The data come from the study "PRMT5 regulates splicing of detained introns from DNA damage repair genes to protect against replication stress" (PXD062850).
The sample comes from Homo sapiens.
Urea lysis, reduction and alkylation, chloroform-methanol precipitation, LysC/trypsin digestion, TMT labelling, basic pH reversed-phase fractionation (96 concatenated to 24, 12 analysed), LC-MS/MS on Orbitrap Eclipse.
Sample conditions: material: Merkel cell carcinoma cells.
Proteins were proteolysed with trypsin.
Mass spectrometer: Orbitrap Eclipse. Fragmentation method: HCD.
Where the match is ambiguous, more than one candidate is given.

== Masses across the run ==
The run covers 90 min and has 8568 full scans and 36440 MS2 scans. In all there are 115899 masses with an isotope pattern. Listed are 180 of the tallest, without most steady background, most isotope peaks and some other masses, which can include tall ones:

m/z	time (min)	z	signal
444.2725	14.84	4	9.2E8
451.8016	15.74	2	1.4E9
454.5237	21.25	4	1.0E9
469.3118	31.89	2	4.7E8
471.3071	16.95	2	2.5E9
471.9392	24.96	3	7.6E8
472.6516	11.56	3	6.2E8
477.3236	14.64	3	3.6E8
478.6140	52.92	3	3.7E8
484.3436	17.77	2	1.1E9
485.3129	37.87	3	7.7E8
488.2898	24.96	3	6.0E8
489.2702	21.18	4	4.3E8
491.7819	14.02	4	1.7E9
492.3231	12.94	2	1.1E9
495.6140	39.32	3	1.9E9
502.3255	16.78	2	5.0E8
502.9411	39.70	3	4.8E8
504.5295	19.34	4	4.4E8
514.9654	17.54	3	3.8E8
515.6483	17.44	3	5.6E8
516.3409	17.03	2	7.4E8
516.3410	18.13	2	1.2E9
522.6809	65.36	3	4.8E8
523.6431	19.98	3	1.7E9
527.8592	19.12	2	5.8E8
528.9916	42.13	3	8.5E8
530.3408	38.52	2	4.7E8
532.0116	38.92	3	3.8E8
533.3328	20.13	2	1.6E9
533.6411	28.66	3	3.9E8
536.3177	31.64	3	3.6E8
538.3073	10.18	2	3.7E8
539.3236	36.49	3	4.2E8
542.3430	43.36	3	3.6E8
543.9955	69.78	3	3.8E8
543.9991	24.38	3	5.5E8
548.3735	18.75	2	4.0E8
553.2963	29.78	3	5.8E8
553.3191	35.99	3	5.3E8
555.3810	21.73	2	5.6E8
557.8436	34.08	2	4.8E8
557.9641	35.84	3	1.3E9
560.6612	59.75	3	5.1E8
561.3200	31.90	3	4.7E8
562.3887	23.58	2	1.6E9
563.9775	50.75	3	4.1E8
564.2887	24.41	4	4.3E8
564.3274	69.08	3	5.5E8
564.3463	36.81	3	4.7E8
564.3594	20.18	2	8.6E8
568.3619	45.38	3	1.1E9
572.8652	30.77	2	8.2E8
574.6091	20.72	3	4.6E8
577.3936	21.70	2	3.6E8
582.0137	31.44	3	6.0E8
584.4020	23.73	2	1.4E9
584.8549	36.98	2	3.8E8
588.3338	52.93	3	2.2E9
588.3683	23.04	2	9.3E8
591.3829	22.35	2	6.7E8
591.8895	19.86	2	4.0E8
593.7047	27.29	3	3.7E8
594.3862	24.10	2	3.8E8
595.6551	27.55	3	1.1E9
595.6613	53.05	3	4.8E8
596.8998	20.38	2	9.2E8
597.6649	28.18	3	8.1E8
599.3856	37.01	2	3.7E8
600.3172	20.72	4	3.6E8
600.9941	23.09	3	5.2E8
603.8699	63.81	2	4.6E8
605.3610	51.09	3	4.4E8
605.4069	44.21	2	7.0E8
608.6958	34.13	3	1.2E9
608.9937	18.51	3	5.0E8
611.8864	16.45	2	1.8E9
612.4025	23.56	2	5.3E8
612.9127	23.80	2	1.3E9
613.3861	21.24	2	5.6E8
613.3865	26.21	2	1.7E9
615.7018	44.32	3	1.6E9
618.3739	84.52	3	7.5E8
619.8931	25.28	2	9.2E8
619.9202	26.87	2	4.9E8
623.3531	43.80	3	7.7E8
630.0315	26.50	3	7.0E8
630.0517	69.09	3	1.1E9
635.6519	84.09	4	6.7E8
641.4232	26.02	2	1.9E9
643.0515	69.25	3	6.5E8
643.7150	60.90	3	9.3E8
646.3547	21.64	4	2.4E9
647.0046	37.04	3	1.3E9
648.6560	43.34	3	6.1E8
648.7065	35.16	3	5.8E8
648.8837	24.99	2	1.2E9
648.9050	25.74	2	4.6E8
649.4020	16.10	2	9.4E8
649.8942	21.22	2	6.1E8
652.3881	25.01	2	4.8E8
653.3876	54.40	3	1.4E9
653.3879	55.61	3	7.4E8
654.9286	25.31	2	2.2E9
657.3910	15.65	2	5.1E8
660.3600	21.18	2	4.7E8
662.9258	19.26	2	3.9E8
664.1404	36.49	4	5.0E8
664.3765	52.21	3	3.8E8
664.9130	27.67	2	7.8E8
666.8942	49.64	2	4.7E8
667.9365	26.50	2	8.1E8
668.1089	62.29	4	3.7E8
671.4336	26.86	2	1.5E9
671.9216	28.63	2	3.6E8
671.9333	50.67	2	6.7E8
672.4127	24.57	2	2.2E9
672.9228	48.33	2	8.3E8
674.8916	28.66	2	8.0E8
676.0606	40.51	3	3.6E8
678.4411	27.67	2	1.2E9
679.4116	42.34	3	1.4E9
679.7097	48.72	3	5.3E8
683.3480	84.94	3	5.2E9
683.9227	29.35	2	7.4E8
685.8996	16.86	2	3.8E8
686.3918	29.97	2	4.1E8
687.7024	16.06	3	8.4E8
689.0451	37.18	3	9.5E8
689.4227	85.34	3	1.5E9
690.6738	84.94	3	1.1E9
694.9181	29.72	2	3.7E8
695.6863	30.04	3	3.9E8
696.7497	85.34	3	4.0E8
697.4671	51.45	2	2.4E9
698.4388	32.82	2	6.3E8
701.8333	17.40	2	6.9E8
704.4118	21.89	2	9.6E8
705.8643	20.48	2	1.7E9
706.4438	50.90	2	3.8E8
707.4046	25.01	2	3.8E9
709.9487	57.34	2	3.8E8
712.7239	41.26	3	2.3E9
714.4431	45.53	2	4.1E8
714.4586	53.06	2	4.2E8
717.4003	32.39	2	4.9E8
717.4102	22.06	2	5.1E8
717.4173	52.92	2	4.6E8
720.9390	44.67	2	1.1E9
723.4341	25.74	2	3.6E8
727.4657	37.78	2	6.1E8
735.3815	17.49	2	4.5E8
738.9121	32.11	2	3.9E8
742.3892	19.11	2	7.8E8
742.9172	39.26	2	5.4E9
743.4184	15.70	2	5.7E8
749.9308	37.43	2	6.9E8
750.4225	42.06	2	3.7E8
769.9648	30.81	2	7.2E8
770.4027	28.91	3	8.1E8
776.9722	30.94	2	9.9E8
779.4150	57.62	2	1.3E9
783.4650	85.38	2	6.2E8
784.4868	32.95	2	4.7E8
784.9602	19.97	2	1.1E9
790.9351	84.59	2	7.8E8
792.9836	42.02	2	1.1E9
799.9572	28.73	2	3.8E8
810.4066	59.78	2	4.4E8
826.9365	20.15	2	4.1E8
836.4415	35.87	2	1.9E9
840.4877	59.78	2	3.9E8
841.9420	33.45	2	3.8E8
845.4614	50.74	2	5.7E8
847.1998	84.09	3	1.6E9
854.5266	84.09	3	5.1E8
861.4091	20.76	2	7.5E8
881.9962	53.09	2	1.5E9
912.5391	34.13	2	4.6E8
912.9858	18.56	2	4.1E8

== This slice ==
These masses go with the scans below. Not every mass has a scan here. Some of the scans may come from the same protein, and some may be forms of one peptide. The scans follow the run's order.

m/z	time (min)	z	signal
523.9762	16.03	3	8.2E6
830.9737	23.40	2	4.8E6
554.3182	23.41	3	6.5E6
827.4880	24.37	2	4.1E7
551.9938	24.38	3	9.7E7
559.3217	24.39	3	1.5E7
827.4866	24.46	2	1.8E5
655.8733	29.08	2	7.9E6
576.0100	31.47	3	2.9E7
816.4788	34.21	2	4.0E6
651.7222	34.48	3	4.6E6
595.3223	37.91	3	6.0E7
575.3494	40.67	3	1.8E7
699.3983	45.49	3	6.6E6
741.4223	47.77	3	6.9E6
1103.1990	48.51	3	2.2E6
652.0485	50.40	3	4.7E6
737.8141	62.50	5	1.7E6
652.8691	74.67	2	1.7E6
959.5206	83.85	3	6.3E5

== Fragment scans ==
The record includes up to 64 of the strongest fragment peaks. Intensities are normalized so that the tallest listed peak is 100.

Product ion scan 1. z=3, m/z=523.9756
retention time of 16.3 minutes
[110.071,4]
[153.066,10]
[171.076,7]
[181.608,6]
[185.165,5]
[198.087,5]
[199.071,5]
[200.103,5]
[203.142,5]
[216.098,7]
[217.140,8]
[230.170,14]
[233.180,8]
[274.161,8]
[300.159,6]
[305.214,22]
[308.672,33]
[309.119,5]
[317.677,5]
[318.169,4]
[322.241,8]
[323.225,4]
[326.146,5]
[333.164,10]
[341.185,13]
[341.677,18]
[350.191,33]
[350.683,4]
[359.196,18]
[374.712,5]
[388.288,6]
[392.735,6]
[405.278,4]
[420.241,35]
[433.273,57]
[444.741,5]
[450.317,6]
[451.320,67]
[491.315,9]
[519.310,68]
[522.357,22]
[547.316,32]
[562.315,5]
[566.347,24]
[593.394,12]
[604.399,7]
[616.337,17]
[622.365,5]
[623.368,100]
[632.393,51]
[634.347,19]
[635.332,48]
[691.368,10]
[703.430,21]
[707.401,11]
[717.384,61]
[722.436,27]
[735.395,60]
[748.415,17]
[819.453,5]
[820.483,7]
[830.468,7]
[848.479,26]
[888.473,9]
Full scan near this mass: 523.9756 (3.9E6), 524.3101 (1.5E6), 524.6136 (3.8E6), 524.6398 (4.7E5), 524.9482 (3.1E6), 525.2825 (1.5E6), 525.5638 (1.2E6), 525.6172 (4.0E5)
Identified fragments: 451.320 y1 +K[TMTpro], 522.357 y2 +A, 593.394 y3 +A, 433.273 b1 +[TMTpro]-Q, 635.332 b3 +SD, 748.415 b4 +L, 819.453 b5 +A, 888.473 b6-H2O, 405.278 a1, 305.214 tag ion
Best match: [TMTpro]-QSDLASAAAK[TMTpro]
Est. probability: 98%
Alternatives: none in contention
Likely interfering peptide: [TMTpro]-QNSTLVGDK[TMTpro] (3+), giving 547.316 b2, 566.347 y2, 623.368 y3, 634.347 b3, 722.436 y4, 735.395 b4, 848.479 b5

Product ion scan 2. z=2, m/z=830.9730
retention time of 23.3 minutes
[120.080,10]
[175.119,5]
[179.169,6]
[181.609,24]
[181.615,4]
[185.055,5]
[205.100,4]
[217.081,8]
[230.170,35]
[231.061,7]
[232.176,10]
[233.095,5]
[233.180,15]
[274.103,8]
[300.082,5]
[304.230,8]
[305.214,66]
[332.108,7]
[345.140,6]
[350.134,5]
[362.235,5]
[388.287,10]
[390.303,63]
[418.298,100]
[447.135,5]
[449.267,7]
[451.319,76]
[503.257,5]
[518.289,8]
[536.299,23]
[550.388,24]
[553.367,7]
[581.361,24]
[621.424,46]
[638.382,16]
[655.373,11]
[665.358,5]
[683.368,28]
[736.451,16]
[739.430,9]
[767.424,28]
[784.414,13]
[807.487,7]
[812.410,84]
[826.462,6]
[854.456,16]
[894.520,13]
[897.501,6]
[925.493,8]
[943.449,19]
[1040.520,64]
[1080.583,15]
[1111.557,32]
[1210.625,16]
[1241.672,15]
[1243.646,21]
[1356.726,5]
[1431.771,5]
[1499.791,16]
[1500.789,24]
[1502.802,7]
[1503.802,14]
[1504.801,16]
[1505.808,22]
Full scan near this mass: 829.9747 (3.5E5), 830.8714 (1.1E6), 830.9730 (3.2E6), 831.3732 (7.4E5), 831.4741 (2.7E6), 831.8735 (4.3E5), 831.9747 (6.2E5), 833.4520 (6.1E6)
Identified fragments: 451.319 y1 +K[TMTpro], 550.388 y2 +V, 621.424 y3 +A, 736.451 y4 +D, 807.487 y5 +A, 894.520 y6 +S, 1080.583 y8 +GE, 1243.646 y9 +Y, 418.298 b1 +[TMTpro]-I, 581.361 b2 +Y, 638.382 b3 +G, 767.424 b4 +E, 854.456 b5 +S, 925.493 b6 +A, 1040.520 b7 +D, 1111.557 b8 +A, 1210.625 b9 +V, 390.303 a1, 553.367 a2, 739.430 a4, 826.462 a5, 897.501 a6, 217.081 int(ES), 274.103 int(GES), 345.140 int(GESA), 350.134 int(YGE), 305.214 tag ion
Best match: [TMTpro]-IYGESADAVK[TMTpro]
Est. probability: 99%
Alternatives: none in contention

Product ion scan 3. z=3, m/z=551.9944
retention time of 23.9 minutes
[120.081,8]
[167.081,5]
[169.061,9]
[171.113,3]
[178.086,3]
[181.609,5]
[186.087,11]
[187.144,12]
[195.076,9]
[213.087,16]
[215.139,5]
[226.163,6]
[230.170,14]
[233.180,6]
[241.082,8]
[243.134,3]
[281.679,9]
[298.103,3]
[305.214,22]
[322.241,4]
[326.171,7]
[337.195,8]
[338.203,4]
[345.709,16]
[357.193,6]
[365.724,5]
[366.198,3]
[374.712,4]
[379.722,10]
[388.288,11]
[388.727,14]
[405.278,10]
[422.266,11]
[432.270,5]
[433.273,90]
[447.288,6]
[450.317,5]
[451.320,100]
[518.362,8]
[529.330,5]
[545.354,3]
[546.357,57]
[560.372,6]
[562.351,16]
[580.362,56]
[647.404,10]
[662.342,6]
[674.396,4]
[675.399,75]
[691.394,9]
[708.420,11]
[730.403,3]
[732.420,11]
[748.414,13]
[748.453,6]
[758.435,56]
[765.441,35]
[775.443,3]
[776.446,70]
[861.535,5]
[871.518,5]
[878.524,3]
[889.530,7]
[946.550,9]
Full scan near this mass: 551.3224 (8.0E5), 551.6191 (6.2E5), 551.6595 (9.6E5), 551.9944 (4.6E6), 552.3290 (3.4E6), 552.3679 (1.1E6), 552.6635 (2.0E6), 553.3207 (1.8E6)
Identified fragments: 451.320 y1 +K[TMTpro], 226.163 y1 2+, 580.362 y2 +E, 708.420 y3 +Q, 765.441 y4 +G, 878.524 y5 +L, 433.273 b1 +[TMTpro]-Q, 546.357 b2 +L, 675.399 b3 +E, 776.446 b4 +T, 889.530 b5 +L, 946.550 b6 +G, 562.351 y2-H2O, 281.679 y2-H2O 2+, 691.394 y3-NH3, 345.709 y3-H2O 2+, 748.414 y4-NH3, 374.712 y4-NH3 2+, 529.330 b2-NH3, 758.435 b4-H2O, 871.518 b5-H2O, 405.278 a1, 518.362 a2, 647.404 a3, 748.453 a4, 861.535 a5, 171.113 int(LG), 186.087 int(GQ), 187.144 int(TL-CO), 215.139 int(TL), 243.134 int(LE), 305.214 tag ion
Best match: [TMTpro]-QLETLGQEK[TMTpro]
Est. probability: 99%
Alternatives: none in contention

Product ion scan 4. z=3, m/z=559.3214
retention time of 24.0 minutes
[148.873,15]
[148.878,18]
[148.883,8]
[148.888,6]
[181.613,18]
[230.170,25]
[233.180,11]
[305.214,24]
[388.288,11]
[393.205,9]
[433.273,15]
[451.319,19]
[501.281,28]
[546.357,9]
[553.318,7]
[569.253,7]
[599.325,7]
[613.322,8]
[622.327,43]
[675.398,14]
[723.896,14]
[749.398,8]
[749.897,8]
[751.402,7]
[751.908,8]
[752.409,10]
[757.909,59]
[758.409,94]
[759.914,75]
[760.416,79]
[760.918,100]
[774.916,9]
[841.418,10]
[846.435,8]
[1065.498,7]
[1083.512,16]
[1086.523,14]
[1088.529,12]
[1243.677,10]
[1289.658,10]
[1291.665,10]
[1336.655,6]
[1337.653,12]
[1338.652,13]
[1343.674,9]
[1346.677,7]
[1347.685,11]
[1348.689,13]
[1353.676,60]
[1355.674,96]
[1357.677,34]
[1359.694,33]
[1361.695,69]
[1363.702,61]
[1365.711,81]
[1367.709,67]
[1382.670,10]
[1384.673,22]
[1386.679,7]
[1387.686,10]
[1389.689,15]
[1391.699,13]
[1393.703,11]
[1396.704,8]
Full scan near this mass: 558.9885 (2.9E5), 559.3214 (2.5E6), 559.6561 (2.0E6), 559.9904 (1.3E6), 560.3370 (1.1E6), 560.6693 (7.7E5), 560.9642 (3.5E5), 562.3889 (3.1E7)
Identified fragments: no ion series assigned
Best match: unassigned

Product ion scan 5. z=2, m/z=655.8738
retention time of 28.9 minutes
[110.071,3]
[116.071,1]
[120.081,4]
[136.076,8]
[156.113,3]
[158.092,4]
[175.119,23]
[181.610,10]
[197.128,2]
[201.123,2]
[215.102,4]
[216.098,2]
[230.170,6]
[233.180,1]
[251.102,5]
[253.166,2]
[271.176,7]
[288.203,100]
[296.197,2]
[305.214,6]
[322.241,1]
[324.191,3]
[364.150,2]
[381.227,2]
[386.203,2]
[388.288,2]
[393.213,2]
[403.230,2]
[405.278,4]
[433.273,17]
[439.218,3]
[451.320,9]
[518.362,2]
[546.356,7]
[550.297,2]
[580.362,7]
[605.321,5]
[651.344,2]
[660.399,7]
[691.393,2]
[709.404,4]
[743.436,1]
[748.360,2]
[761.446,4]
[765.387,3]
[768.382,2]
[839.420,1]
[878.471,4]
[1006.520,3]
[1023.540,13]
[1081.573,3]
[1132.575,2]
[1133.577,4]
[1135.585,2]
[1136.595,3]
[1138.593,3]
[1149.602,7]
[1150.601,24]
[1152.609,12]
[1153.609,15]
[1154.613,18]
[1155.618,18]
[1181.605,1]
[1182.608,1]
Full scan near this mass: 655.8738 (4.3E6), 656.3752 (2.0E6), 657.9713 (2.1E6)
Identified fragments: 175.119 y1 +R, 288.203 y2 +L, 403.230 y3 +D, 550.297 y4 +F, 651.344 y5 +T, 765.387 y6 +N, 878.471 y7 +I, 433.273 b1 +[TMTpro]-Q, 546.356 b2 +I, 660.399 b3 +N, 761.446 b4 +T, 1023.540 b6 +FD, 158.092 y1-NH3, 271.176 y2-NH3, 386.203 y3-NH3, 748.360 y6-NH3, 743.436 b4-H2O, 1006.520 b6-NH3, 405.278 a1, 518.362 a2, 216.098 int(NT), 364.150 int(TFD), 120.081 imm. F, 305.214 tag ion
Best match: [TMTpro]-QINTFDLR
Est. probability: 99%
Alternatives: none in contention

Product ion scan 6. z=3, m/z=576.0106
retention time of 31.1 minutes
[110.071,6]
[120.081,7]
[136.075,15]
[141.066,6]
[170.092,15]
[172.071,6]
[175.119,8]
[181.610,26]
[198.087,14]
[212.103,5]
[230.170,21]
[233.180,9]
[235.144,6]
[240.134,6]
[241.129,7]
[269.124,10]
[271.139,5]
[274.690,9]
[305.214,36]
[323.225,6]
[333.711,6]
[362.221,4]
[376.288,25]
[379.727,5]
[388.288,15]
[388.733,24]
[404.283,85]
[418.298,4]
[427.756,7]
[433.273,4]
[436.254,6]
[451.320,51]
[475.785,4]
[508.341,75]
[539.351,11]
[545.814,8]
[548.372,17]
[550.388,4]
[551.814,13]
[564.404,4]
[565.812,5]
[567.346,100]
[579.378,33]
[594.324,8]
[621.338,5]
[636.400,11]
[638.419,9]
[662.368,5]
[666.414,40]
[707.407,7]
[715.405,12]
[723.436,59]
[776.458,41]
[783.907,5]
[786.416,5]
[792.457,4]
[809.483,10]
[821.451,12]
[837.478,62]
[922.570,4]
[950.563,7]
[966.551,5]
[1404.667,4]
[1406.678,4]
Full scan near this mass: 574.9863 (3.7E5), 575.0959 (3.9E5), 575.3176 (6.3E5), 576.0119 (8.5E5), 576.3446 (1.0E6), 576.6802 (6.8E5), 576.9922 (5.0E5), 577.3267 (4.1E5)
Identified fragments: 451.320 y1 +K[TMTpro], 508.341 y2 +G, 636.400 y3 +Q, 950.563 y6 +NVT, 475.785 y6 2+, 404.283 b1 +[TMTpro]-V, 776.458 b4 +QPF, 376.288 a1, 120.081 imm. F, 305.214 tag ion
Best match: [TMTpro]-VQPFNVTQGK[TMTpro]
Est. probability: 95%
Alternatives: none in contention

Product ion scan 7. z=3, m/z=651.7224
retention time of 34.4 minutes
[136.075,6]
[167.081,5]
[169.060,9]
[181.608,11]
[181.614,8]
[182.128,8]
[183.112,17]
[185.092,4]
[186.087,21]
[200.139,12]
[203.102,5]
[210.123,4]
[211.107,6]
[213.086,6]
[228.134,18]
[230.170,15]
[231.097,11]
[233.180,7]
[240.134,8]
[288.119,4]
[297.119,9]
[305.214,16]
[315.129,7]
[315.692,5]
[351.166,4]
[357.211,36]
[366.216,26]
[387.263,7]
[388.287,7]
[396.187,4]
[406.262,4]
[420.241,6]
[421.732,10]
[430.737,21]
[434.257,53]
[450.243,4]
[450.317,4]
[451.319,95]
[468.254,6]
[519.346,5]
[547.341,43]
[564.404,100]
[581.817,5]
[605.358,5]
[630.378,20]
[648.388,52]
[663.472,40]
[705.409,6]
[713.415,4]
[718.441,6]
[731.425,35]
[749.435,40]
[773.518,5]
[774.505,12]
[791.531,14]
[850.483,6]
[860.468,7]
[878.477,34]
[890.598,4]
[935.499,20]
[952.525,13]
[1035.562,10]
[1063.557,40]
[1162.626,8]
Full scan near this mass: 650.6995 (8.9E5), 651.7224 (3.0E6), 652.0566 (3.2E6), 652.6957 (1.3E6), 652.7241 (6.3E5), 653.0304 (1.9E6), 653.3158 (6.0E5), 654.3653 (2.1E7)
Identified fragments: 451.319 y1 +K[TMTpro], 564.404 y2 +L, 663.472 y3 +V, 791.531 y4 +Q, 890.598 y5 +V, 434.257 b1 +[TMTpro]-E, 547.341 b2 +I, 648.388 b3 +T, 749.435 b4 +T, 878.477 b5 +E, 935.499 b6 +G, 1063.557 b7 +Q, 1162.626 b8 +V, 773.518 y4-H2O, 774.505 y4-NH3, 630.378 b3-H2O, 731.425 b4-H2O, 860.468 b5-H2O, 406.262 a1, 519.346 a2, 850.483 a5, 1035.562 a7, 185.092 int(TT-H2O), 186.087 int(GQ), 200.139 int(QV-CO), 203.102 int(TT), 213.086 int(TE-H2O), 228.134 int(QV), 231.097 int(TE), 288.119 int(TEG), 297.119 int(EGQ-H2O), 315.129 int(EGQ), 305.214 tag ion
Best match: [TMTpro]-EITTEGQVQVLK[TMTpro]
Est. probability: 99%
Alternatives: none in contention

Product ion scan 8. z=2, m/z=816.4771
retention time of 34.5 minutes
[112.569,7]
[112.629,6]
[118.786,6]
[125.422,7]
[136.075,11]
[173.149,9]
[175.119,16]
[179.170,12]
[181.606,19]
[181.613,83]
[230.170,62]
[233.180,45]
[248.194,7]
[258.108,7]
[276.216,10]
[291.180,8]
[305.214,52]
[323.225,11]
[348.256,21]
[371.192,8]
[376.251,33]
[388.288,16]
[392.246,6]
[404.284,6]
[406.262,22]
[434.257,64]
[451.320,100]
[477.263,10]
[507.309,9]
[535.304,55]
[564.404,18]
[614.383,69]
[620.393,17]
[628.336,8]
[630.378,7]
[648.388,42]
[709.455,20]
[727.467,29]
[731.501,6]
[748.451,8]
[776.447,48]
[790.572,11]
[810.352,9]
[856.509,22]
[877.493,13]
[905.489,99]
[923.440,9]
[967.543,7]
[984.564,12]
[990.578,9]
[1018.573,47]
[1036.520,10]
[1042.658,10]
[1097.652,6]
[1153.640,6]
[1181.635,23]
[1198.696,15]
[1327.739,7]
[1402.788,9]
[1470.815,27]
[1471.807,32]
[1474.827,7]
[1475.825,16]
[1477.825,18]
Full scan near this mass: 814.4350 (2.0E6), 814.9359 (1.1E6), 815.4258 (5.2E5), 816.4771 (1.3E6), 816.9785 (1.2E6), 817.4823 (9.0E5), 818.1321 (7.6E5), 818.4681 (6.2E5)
Identified fragments: 451.320 y1 +K[TMTpro], 614.383 y2 +Y, 727.467 y3 +L, 856.509 y4 +E, 984.564 y5 +Q, 1097.652 y6 +L, 1198.696 y7 +T, 434.257 b1 +[TMTpro]-E, 535.304 b2 +T, 648.388 b3 +L, 776.447 b4 +Q, 905.489 b5 +E, 1018.573 b6 +L, 1181.635 b7 +Y, 709.455 y3-H2O, 967.543 y5-NH3, 630.378 b3-H2O, 406.262 a1, 507.309 a2, 620.393 a3, 748.451 a4, 877.493 a5, 990.578 a6, 1153.640 a7, 258.108 int(QE), 371.192 int(LQE), 136.075 imm. Y, 305.214 tag ion
Best match: [TMTpro]-ETLQELYK[TMTpro]
Est. probability: 99%
Alternatives: none in contention

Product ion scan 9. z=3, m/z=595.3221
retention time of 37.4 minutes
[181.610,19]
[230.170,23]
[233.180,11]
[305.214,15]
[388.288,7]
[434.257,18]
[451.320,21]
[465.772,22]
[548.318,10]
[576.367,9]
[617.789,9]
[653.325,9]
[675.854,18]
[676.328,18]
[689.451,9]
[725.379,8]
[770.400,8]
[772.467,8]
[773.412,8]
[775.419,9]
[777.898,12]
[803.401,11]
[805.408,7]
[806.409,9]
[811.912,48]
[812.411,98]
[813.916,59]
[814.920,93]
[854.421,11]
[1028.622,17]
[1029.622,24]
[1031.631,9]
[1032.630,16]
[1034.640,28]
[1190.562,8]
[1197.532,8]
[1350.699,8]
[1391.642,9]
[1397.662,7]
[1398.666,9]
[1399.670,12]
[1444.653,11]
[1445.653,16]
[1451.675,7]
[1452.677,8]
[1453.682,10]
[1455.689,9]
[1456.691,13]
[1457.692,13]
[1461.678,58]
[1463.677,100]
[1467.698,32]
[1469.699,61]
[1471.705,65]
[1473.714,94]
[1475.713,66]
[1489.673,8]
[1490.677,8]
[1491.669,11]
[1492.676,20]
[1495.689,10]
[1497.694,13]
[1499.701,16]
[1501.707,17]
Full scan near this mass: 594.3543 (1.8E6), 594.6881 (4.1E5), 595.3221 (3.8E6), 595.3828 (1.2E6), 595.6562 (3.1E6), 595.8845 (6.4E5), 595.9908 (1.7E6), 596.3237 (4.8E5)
Identified fragments: no ion series assigned
Best match: no peptide assigned

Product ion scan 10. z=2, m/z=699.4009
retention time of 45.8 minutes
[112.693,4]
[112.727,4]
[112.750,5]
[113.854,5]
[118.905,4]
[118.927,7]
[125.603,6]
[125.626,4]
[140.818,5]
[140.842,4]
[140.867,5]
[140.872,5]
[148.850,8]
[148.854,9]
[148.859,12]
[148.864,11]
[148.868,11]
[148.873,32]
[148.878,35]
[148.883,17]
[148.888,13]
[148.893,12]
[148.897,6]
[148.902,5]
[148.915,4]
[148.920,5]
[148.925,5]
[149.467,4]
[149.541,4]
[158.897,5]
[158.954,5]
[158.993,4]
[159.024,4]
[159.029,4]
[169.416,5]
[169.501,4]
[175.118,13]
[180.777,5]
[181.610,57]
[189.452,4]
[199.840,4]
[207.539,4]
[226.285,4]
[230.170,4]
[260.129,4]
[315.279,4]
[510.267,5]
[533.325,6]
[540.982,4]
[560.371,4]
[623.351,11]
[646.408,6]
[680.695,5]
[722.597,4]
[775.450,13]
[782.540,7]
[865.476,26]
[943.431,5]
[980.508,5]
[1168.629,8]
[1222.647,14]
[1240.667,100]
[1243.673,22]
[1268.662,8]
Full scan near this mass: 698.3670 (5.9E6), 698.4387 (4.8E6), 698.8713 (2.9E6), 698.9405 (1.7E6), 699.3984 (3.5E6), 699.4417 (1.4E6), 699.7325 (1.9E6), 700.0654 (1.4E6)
Identified fragments: 175.118 y1 +R, 510.267 y4 +ATY, 623.351 y5 +I, 865.476 y7 +IE, 980.508 y8 +D, 533.325 b2 +[TMTpro]-LD, 646.408 b3 +I, 775.450 b4 +E
Best match: [TMTpro]-LDIEIATYR
Est. probability: 75%
Alternatives: [TMTpro]-LDLEIATYR 10%
Mass alone cannot separate the I and L versions.

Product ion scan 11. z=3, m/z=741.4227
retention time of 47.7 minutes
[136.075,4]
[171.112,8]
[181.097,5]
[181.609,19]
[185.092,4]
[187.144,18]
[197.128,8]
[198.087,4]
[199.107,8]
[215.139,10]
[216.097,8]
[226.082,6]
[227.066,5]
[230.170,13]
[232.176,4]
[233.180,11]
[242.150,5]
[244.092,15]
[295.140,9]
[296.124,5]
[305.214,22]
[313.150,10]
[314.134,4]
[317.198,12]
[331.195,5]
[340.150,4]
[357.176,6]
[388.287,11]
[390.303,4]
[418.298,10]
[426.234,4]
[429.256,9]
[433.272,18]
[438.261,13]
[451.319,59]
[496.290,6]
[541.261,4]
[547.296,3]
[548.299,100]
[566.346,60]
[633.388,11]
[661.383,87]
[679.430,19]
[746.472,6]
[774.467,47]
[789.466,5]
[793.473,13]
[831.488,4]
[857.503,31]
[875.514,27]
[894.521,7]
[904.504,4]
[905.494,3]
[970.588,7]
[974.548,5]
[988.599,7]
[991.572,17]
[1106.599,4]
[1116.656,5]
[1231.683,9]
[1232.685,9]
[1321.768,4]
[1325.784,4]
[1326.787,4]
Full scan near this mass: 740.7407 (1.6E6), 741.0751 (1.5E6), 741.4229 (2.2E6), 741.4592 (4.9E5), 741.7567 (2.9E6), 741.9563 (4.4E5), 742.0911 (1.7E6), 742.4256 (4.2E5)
Identified fragments: 451.319 y1 +K[TMTpro], 566.346 y2 +D, 679.430 y3 +L, 793.473 y4 +N, 894.521 y5 +T, 991.572 y6 +P, 496.290 y6 2+, 1106.599 y7 +D, 433.272 b1 +[TMTpro]-Q, 548.299 b2 +D, 661.383 b3 +I, 774.467 b4 +I, 875.514 b5 +T, 988.599 b6 +L, 1116.656 b7 +Q, 1231.683 b8 +D, 974.548 y6-NH3, 857.503 b5-H2O, 970.588 b6-H2O, 633.388 a3, 746.472 a4, 171.112 int(PT-CO), 181.097 int(PT-H2O), 187.144 int(IT-CO), 197.128 int(IT-H2O), 198.087 int(TN-H2O), 199.107 int(PT), 215.139 int(IT), 216.097 int(TN), 242.150 int(LQ), 244.092 int(QD), 295.140 int(PTN-H2O), 296.124 int(DPT-H2O), 313.150 int(PTN), 314.134 int(DPT), 357.176 int(LQD), 426.234 int(PTNL), 541.261 int(PTNLD), 305.214 tag ion, 1232.685 b8 isotope
Best match: [TMTpro]-QDIITLQDPTNLDK[TMTpro]
Est. probability: 99%
Alternatives: none in contention

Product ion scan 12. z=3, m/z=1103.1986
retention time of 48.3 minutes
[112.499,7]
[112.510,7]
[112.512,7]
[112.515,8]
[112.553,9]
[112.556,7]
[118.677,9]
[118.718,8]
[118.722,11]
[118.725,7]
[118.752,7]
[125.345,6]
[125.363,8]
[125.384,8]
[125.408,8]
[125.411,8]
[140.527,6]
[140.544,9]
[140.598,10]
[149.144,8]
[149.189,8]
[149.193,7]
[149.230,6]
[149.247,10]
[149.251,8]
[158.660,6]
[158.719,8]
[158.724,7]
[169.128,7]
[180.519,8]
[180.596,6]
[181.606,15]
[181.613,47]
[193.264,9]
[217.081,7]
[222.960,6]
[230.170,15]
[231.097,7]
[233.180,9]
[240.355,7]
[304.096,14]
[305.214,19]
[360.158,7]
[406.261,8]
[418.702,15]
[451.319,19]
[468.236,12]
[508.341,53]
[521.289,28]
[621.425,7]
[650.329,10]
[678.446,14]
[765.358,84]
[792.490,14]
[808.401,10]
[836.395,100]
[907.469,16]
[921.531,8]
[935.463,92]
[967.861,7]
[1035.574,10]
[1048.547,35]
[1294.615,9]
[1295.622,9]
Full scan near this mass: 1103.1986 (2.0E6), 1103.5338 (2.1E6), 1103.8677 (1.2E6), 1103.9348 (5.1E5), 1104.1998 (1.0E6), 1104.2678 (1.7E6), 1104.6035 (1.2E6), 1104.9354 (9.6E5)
Identified fragments: 451.319 y1 +K[TMTpro], 508.341 y2 +G, 621.425 y3 +L, 678.446 y4 +G, 792.490 y5 +N, 921.531 y6 +E, 1035.574 y7 +N, 406.261 b1 +[TMTpro]-T, 521.289 b2 +D, 650.329 b3 +E, 765.358 b4 +D, 836.395 b5 +A, 935.463 b6 +V, 1048.547 b7 +L, 1294.615 b9 +MD, 808.401 a5, 907.469 a6, 217.081 int(ES), 231.097 int(TE), 304.096 int(MDG), 360.158 int(LMD), 305.214 tag ion, 1295.622 b9 isotope
Best match: [TMTpro]-TDEDAVLMDGMTESDTASVNENGLGK[TMTpro]
Est. probability: 99%
Alternatives: none in contention

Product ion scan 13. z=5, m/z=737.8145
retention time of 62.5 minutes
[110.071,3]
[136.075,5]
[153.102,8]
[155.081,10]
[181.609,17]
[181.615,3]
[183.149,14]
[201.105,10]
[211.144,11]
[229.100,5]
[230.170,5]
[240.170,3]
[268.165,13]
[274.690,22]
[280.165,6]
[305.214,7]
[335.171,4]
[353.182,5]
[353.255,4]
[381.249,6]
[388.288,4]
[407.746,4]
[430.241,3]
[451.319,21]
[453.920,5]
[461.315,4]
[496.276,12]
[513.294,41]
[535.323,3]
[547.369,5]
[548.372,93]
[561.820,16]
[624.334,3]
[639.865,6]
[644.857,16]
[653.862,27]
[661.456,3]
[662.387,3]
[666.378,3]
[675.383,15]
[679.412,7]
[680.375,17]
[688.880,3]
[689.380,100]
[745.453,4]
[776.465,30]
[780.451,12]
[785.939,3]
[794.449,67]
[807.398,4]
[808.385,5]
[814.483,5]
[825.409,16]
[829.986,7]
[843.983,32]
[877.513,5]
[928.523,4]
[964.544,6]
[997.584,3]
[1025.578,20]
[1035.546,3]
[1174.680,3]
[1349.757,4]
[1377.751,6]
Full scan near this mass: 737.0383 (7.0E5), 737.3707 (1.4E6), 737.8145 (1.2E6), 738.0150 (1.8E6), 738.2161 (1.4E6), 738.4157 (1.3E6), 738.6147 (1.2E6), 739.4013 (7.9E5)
Identified fragments: 451.319 y1 +K[TMTpro], 548.372 y2 +P, 274.690 y2 2+, 679.412 y3 +M, 776.465 y4 +P, 877.513 y5 +T, 964.544 y6 +S, 1174.680 y8 +PL, 461.315 b1 +[TMTpro]-R, 814.483 b4 +PQQ, 407.746 b4 2+, 1025.578 b6 +PN, 513.294 b6 2+, 561.820 b7 2+ +P, 653.862 b9 2+ +PS, 1377.751 b10 +A, 689.380 b10 2+, 794.449 b12 2+ +PL, 843.983 b13 2+ +V, 662.387 y3-NH3, 680.375 b10-H2O 2+, 785.939 b12-NH3 2+, 997.584 a6, 1349.757 a10, 155.081 int(PG), 183.149 int(PL-CO), 201.105 int(PM-CO), 211.144 int(PL), 229.100 int(PM), 268.165 int(PGL), 353.182 int(PPSA), 381.249 int(APLV), 496.276 int(PGLLD), 624.334 int(PGLLDQ), 305.214 tag ion
Best match: [TMTpro]-RPQQPNPPSAPLVPGLLDQSNPLSTPMPK[TMTpro]
Est. probability: 99%
Alternatives: none in contention

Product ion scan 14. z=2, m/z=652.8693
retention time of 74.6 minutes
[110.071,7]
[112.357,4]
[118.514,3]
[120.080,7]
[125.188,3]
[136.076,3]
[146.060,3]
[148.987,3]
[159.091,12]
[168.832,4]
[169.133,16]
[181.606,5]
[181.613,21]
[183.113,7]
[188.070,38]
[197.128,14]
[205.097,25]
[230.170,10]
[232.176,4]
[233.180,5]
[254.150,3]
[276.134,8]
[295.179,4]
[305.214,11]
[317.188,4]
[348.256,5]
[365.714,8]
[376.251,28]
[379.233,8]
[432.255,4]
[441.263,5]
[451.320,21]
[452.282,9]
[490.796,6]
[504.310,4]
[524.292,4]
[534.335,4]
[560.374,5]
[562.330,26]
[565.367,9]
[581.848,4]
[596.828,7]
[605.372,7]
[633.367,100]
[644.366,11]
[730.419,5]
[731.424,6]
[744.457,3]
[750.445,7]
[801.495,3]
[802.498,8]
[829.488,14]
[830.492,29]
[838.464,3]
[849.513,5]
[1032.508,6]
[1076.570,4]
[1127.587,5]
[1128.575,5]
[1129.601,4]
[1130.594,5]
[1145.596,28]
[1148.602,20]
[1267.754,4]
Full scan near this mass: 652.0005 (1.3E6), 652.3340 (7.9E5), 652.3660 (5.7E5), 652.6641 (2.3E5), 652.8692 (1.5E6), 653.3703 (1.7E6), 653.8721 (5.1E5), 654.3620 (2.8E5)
Identified fragments: 205.097 y1 +W, 276.134 y2 +A, 376.251 b1 +[TMTpro]-A, 562.330 b2 +W, 633.367 b3 +A, 730.419 b4 +P, 829.488 b5 +V, 348.256 a1, 534.335 a2, 605.372 a3, 801.495 a5, 159.091 imm. W, 305.214 tag ion
Best match: [TMTpro]-AWAPVISAW
Est. probability: 99%
Alternatives: none in contention

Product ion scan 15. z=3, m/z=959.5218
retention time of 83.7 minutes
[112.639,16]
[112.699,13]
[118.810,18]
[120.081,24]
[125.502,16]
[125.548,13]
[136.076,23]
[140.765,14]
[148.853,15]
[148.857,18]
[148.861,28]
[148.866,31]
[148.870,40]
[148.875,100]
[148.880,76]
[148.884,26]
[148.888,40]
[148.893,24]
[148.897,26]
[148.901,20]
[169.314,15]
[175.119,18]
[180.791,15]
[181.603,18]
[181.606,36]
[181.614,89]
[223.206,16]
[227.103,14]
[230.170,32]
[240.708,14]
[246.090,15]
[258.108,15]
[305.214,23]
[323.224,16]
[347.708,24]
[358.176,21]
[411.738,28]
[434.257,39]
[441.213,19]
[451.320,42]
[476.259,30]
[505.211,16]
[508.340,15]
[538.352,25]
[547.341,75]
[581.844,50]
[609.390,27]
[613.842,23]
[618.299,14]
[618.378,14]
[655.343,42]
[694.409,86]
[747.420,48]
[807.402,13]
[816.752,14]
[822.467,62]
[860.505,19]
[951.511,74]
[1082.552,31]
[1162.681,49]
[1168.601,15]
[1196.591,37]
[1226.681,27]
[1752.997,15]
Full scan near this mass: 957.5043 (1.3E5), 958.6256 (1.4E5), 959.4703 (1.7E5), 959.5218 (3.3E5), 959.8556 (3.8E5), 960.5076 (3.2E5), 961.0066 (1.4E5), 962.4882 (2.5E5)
Identified fragments: 451.320 y1 +K[TMTpro], 538.352 y2 +S, 609.390 y3 +A, 1226.681 y8, 613.842 y8 2+, 434.257 b1 +[TMTpro]-E, 547.341 b2 +L, 694.409 b3 +F, 822.467 b4 +Q, 951.511 b5 +E, 1082.552 b6 +M, 1196.591 b7 +N, 1162.681 y8-CH4SO, 581.844 y8-CH4SO 2+, 1168.601 a7, 358.176 int(PPY), 505.211 int(PPYM[Oxidation]), 618.299 int(PPYM[Oxidation]I), 120.081 imm. F, 136.076 imm. Y, 305.214 tag ion
Best match: [TMTpro]-ELFQEMNIELVPPYM[Oxidation]IASK[TMTpro]
Est. probability: 99%
Alternatives: none in contention

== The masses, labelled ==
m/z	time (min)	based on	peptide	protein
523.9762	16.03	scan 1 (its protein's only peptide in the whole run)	[TMTpro]-QSDLASAAAK[TMTpro]	INTS4 (rests on one peptide)
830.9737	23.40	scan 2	[TMTpro]-IYGESADAVK[TMTpro]	FXR1
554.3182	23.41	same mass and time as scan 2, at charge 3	[TMTpro]-IYGESADAVK[TMTpro]	FXR1
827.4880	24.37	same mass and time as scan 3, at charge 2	[TMTpro]-QLETLGQEK[TMTpro]	KRT8 (or a close relative)
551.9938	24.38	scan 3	[TMTpro]-QLETLGQEK[TMTpro]	KRT8 (or a close relative)
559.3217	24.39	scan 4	unknown	-
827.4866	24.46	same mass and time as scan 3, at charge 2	[TMTpro]-QLETLGQEK[TMTpro]	KRT8 (or a close relative)
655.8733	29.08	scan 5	[TMTpro]-QINTFDLR	LAMP2
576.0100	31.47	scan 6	[TMTpro]-VQPFNVTQGK[TMTpro]	LAMP2
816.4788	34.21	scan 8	[TMTpro]-ETLQELYK[TMTpro]	PPIL2
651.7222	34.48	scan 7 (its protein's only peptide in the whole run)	[TMTpro]-EITTEGQVQVLK[TMTpro]	IPO11 (rests on one peptide)
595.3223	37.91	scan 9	unknown	-
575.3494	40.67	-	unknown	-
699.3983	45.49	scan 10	[TMTpro]-LDIEIATYR (I or L uncertain)	KRT8 (or a close relative)
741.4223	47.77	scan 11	[TMTpro]-QDIITLQDPTNLDK[TMTpro]	PPIL2
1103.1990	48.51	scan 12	[TMTpro]-TDEDAVLMDGMTESDTASVNENGLGK[TMTpro]	a variant or close relative of FXR1
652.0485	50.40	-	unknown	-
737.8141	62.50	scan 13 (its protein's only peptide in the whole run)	[TMTpro]-RPQQPNPPSAPLVPGLLDQSNPLSTPMPK[TMTpro]	GTF3C2 (rests on one peptide)
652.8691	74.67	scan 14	[TMTpro]-AWAPVISAW	INTS5
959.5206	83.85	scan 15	[TMTpro]-ELFQEMNIELVPPYM[Oxidation]IASK[TMTpro]	ACTL6A

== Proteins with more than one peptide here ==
- Scans 2 and 12: 2 peptides of RNA-binding protein FXR1 (FXR1, P51114) or of its close relatives.
- Scans 3 and 10: 2 peptides of Keratin, type II cytoskeletal 8 (KRT8, P05787). These scans cover residues 150-158 and 384-392 of its 483 residues. 1 of the peptides could also come from a close relative.
- Scans 5 and 6: 2 peptides of Lysosome-associated membrane glycoprotein 2 (LAMP2, P13473). These scans cover residues 344-361 of its 410 residues.
- Scans 8 and 11: 2 peptides of RING-type E3 ubiquitin-protein ligase PPIL2 (PPIL2, Q13356). These scans cover residues 153-166 and 206-213 of its 520 residues.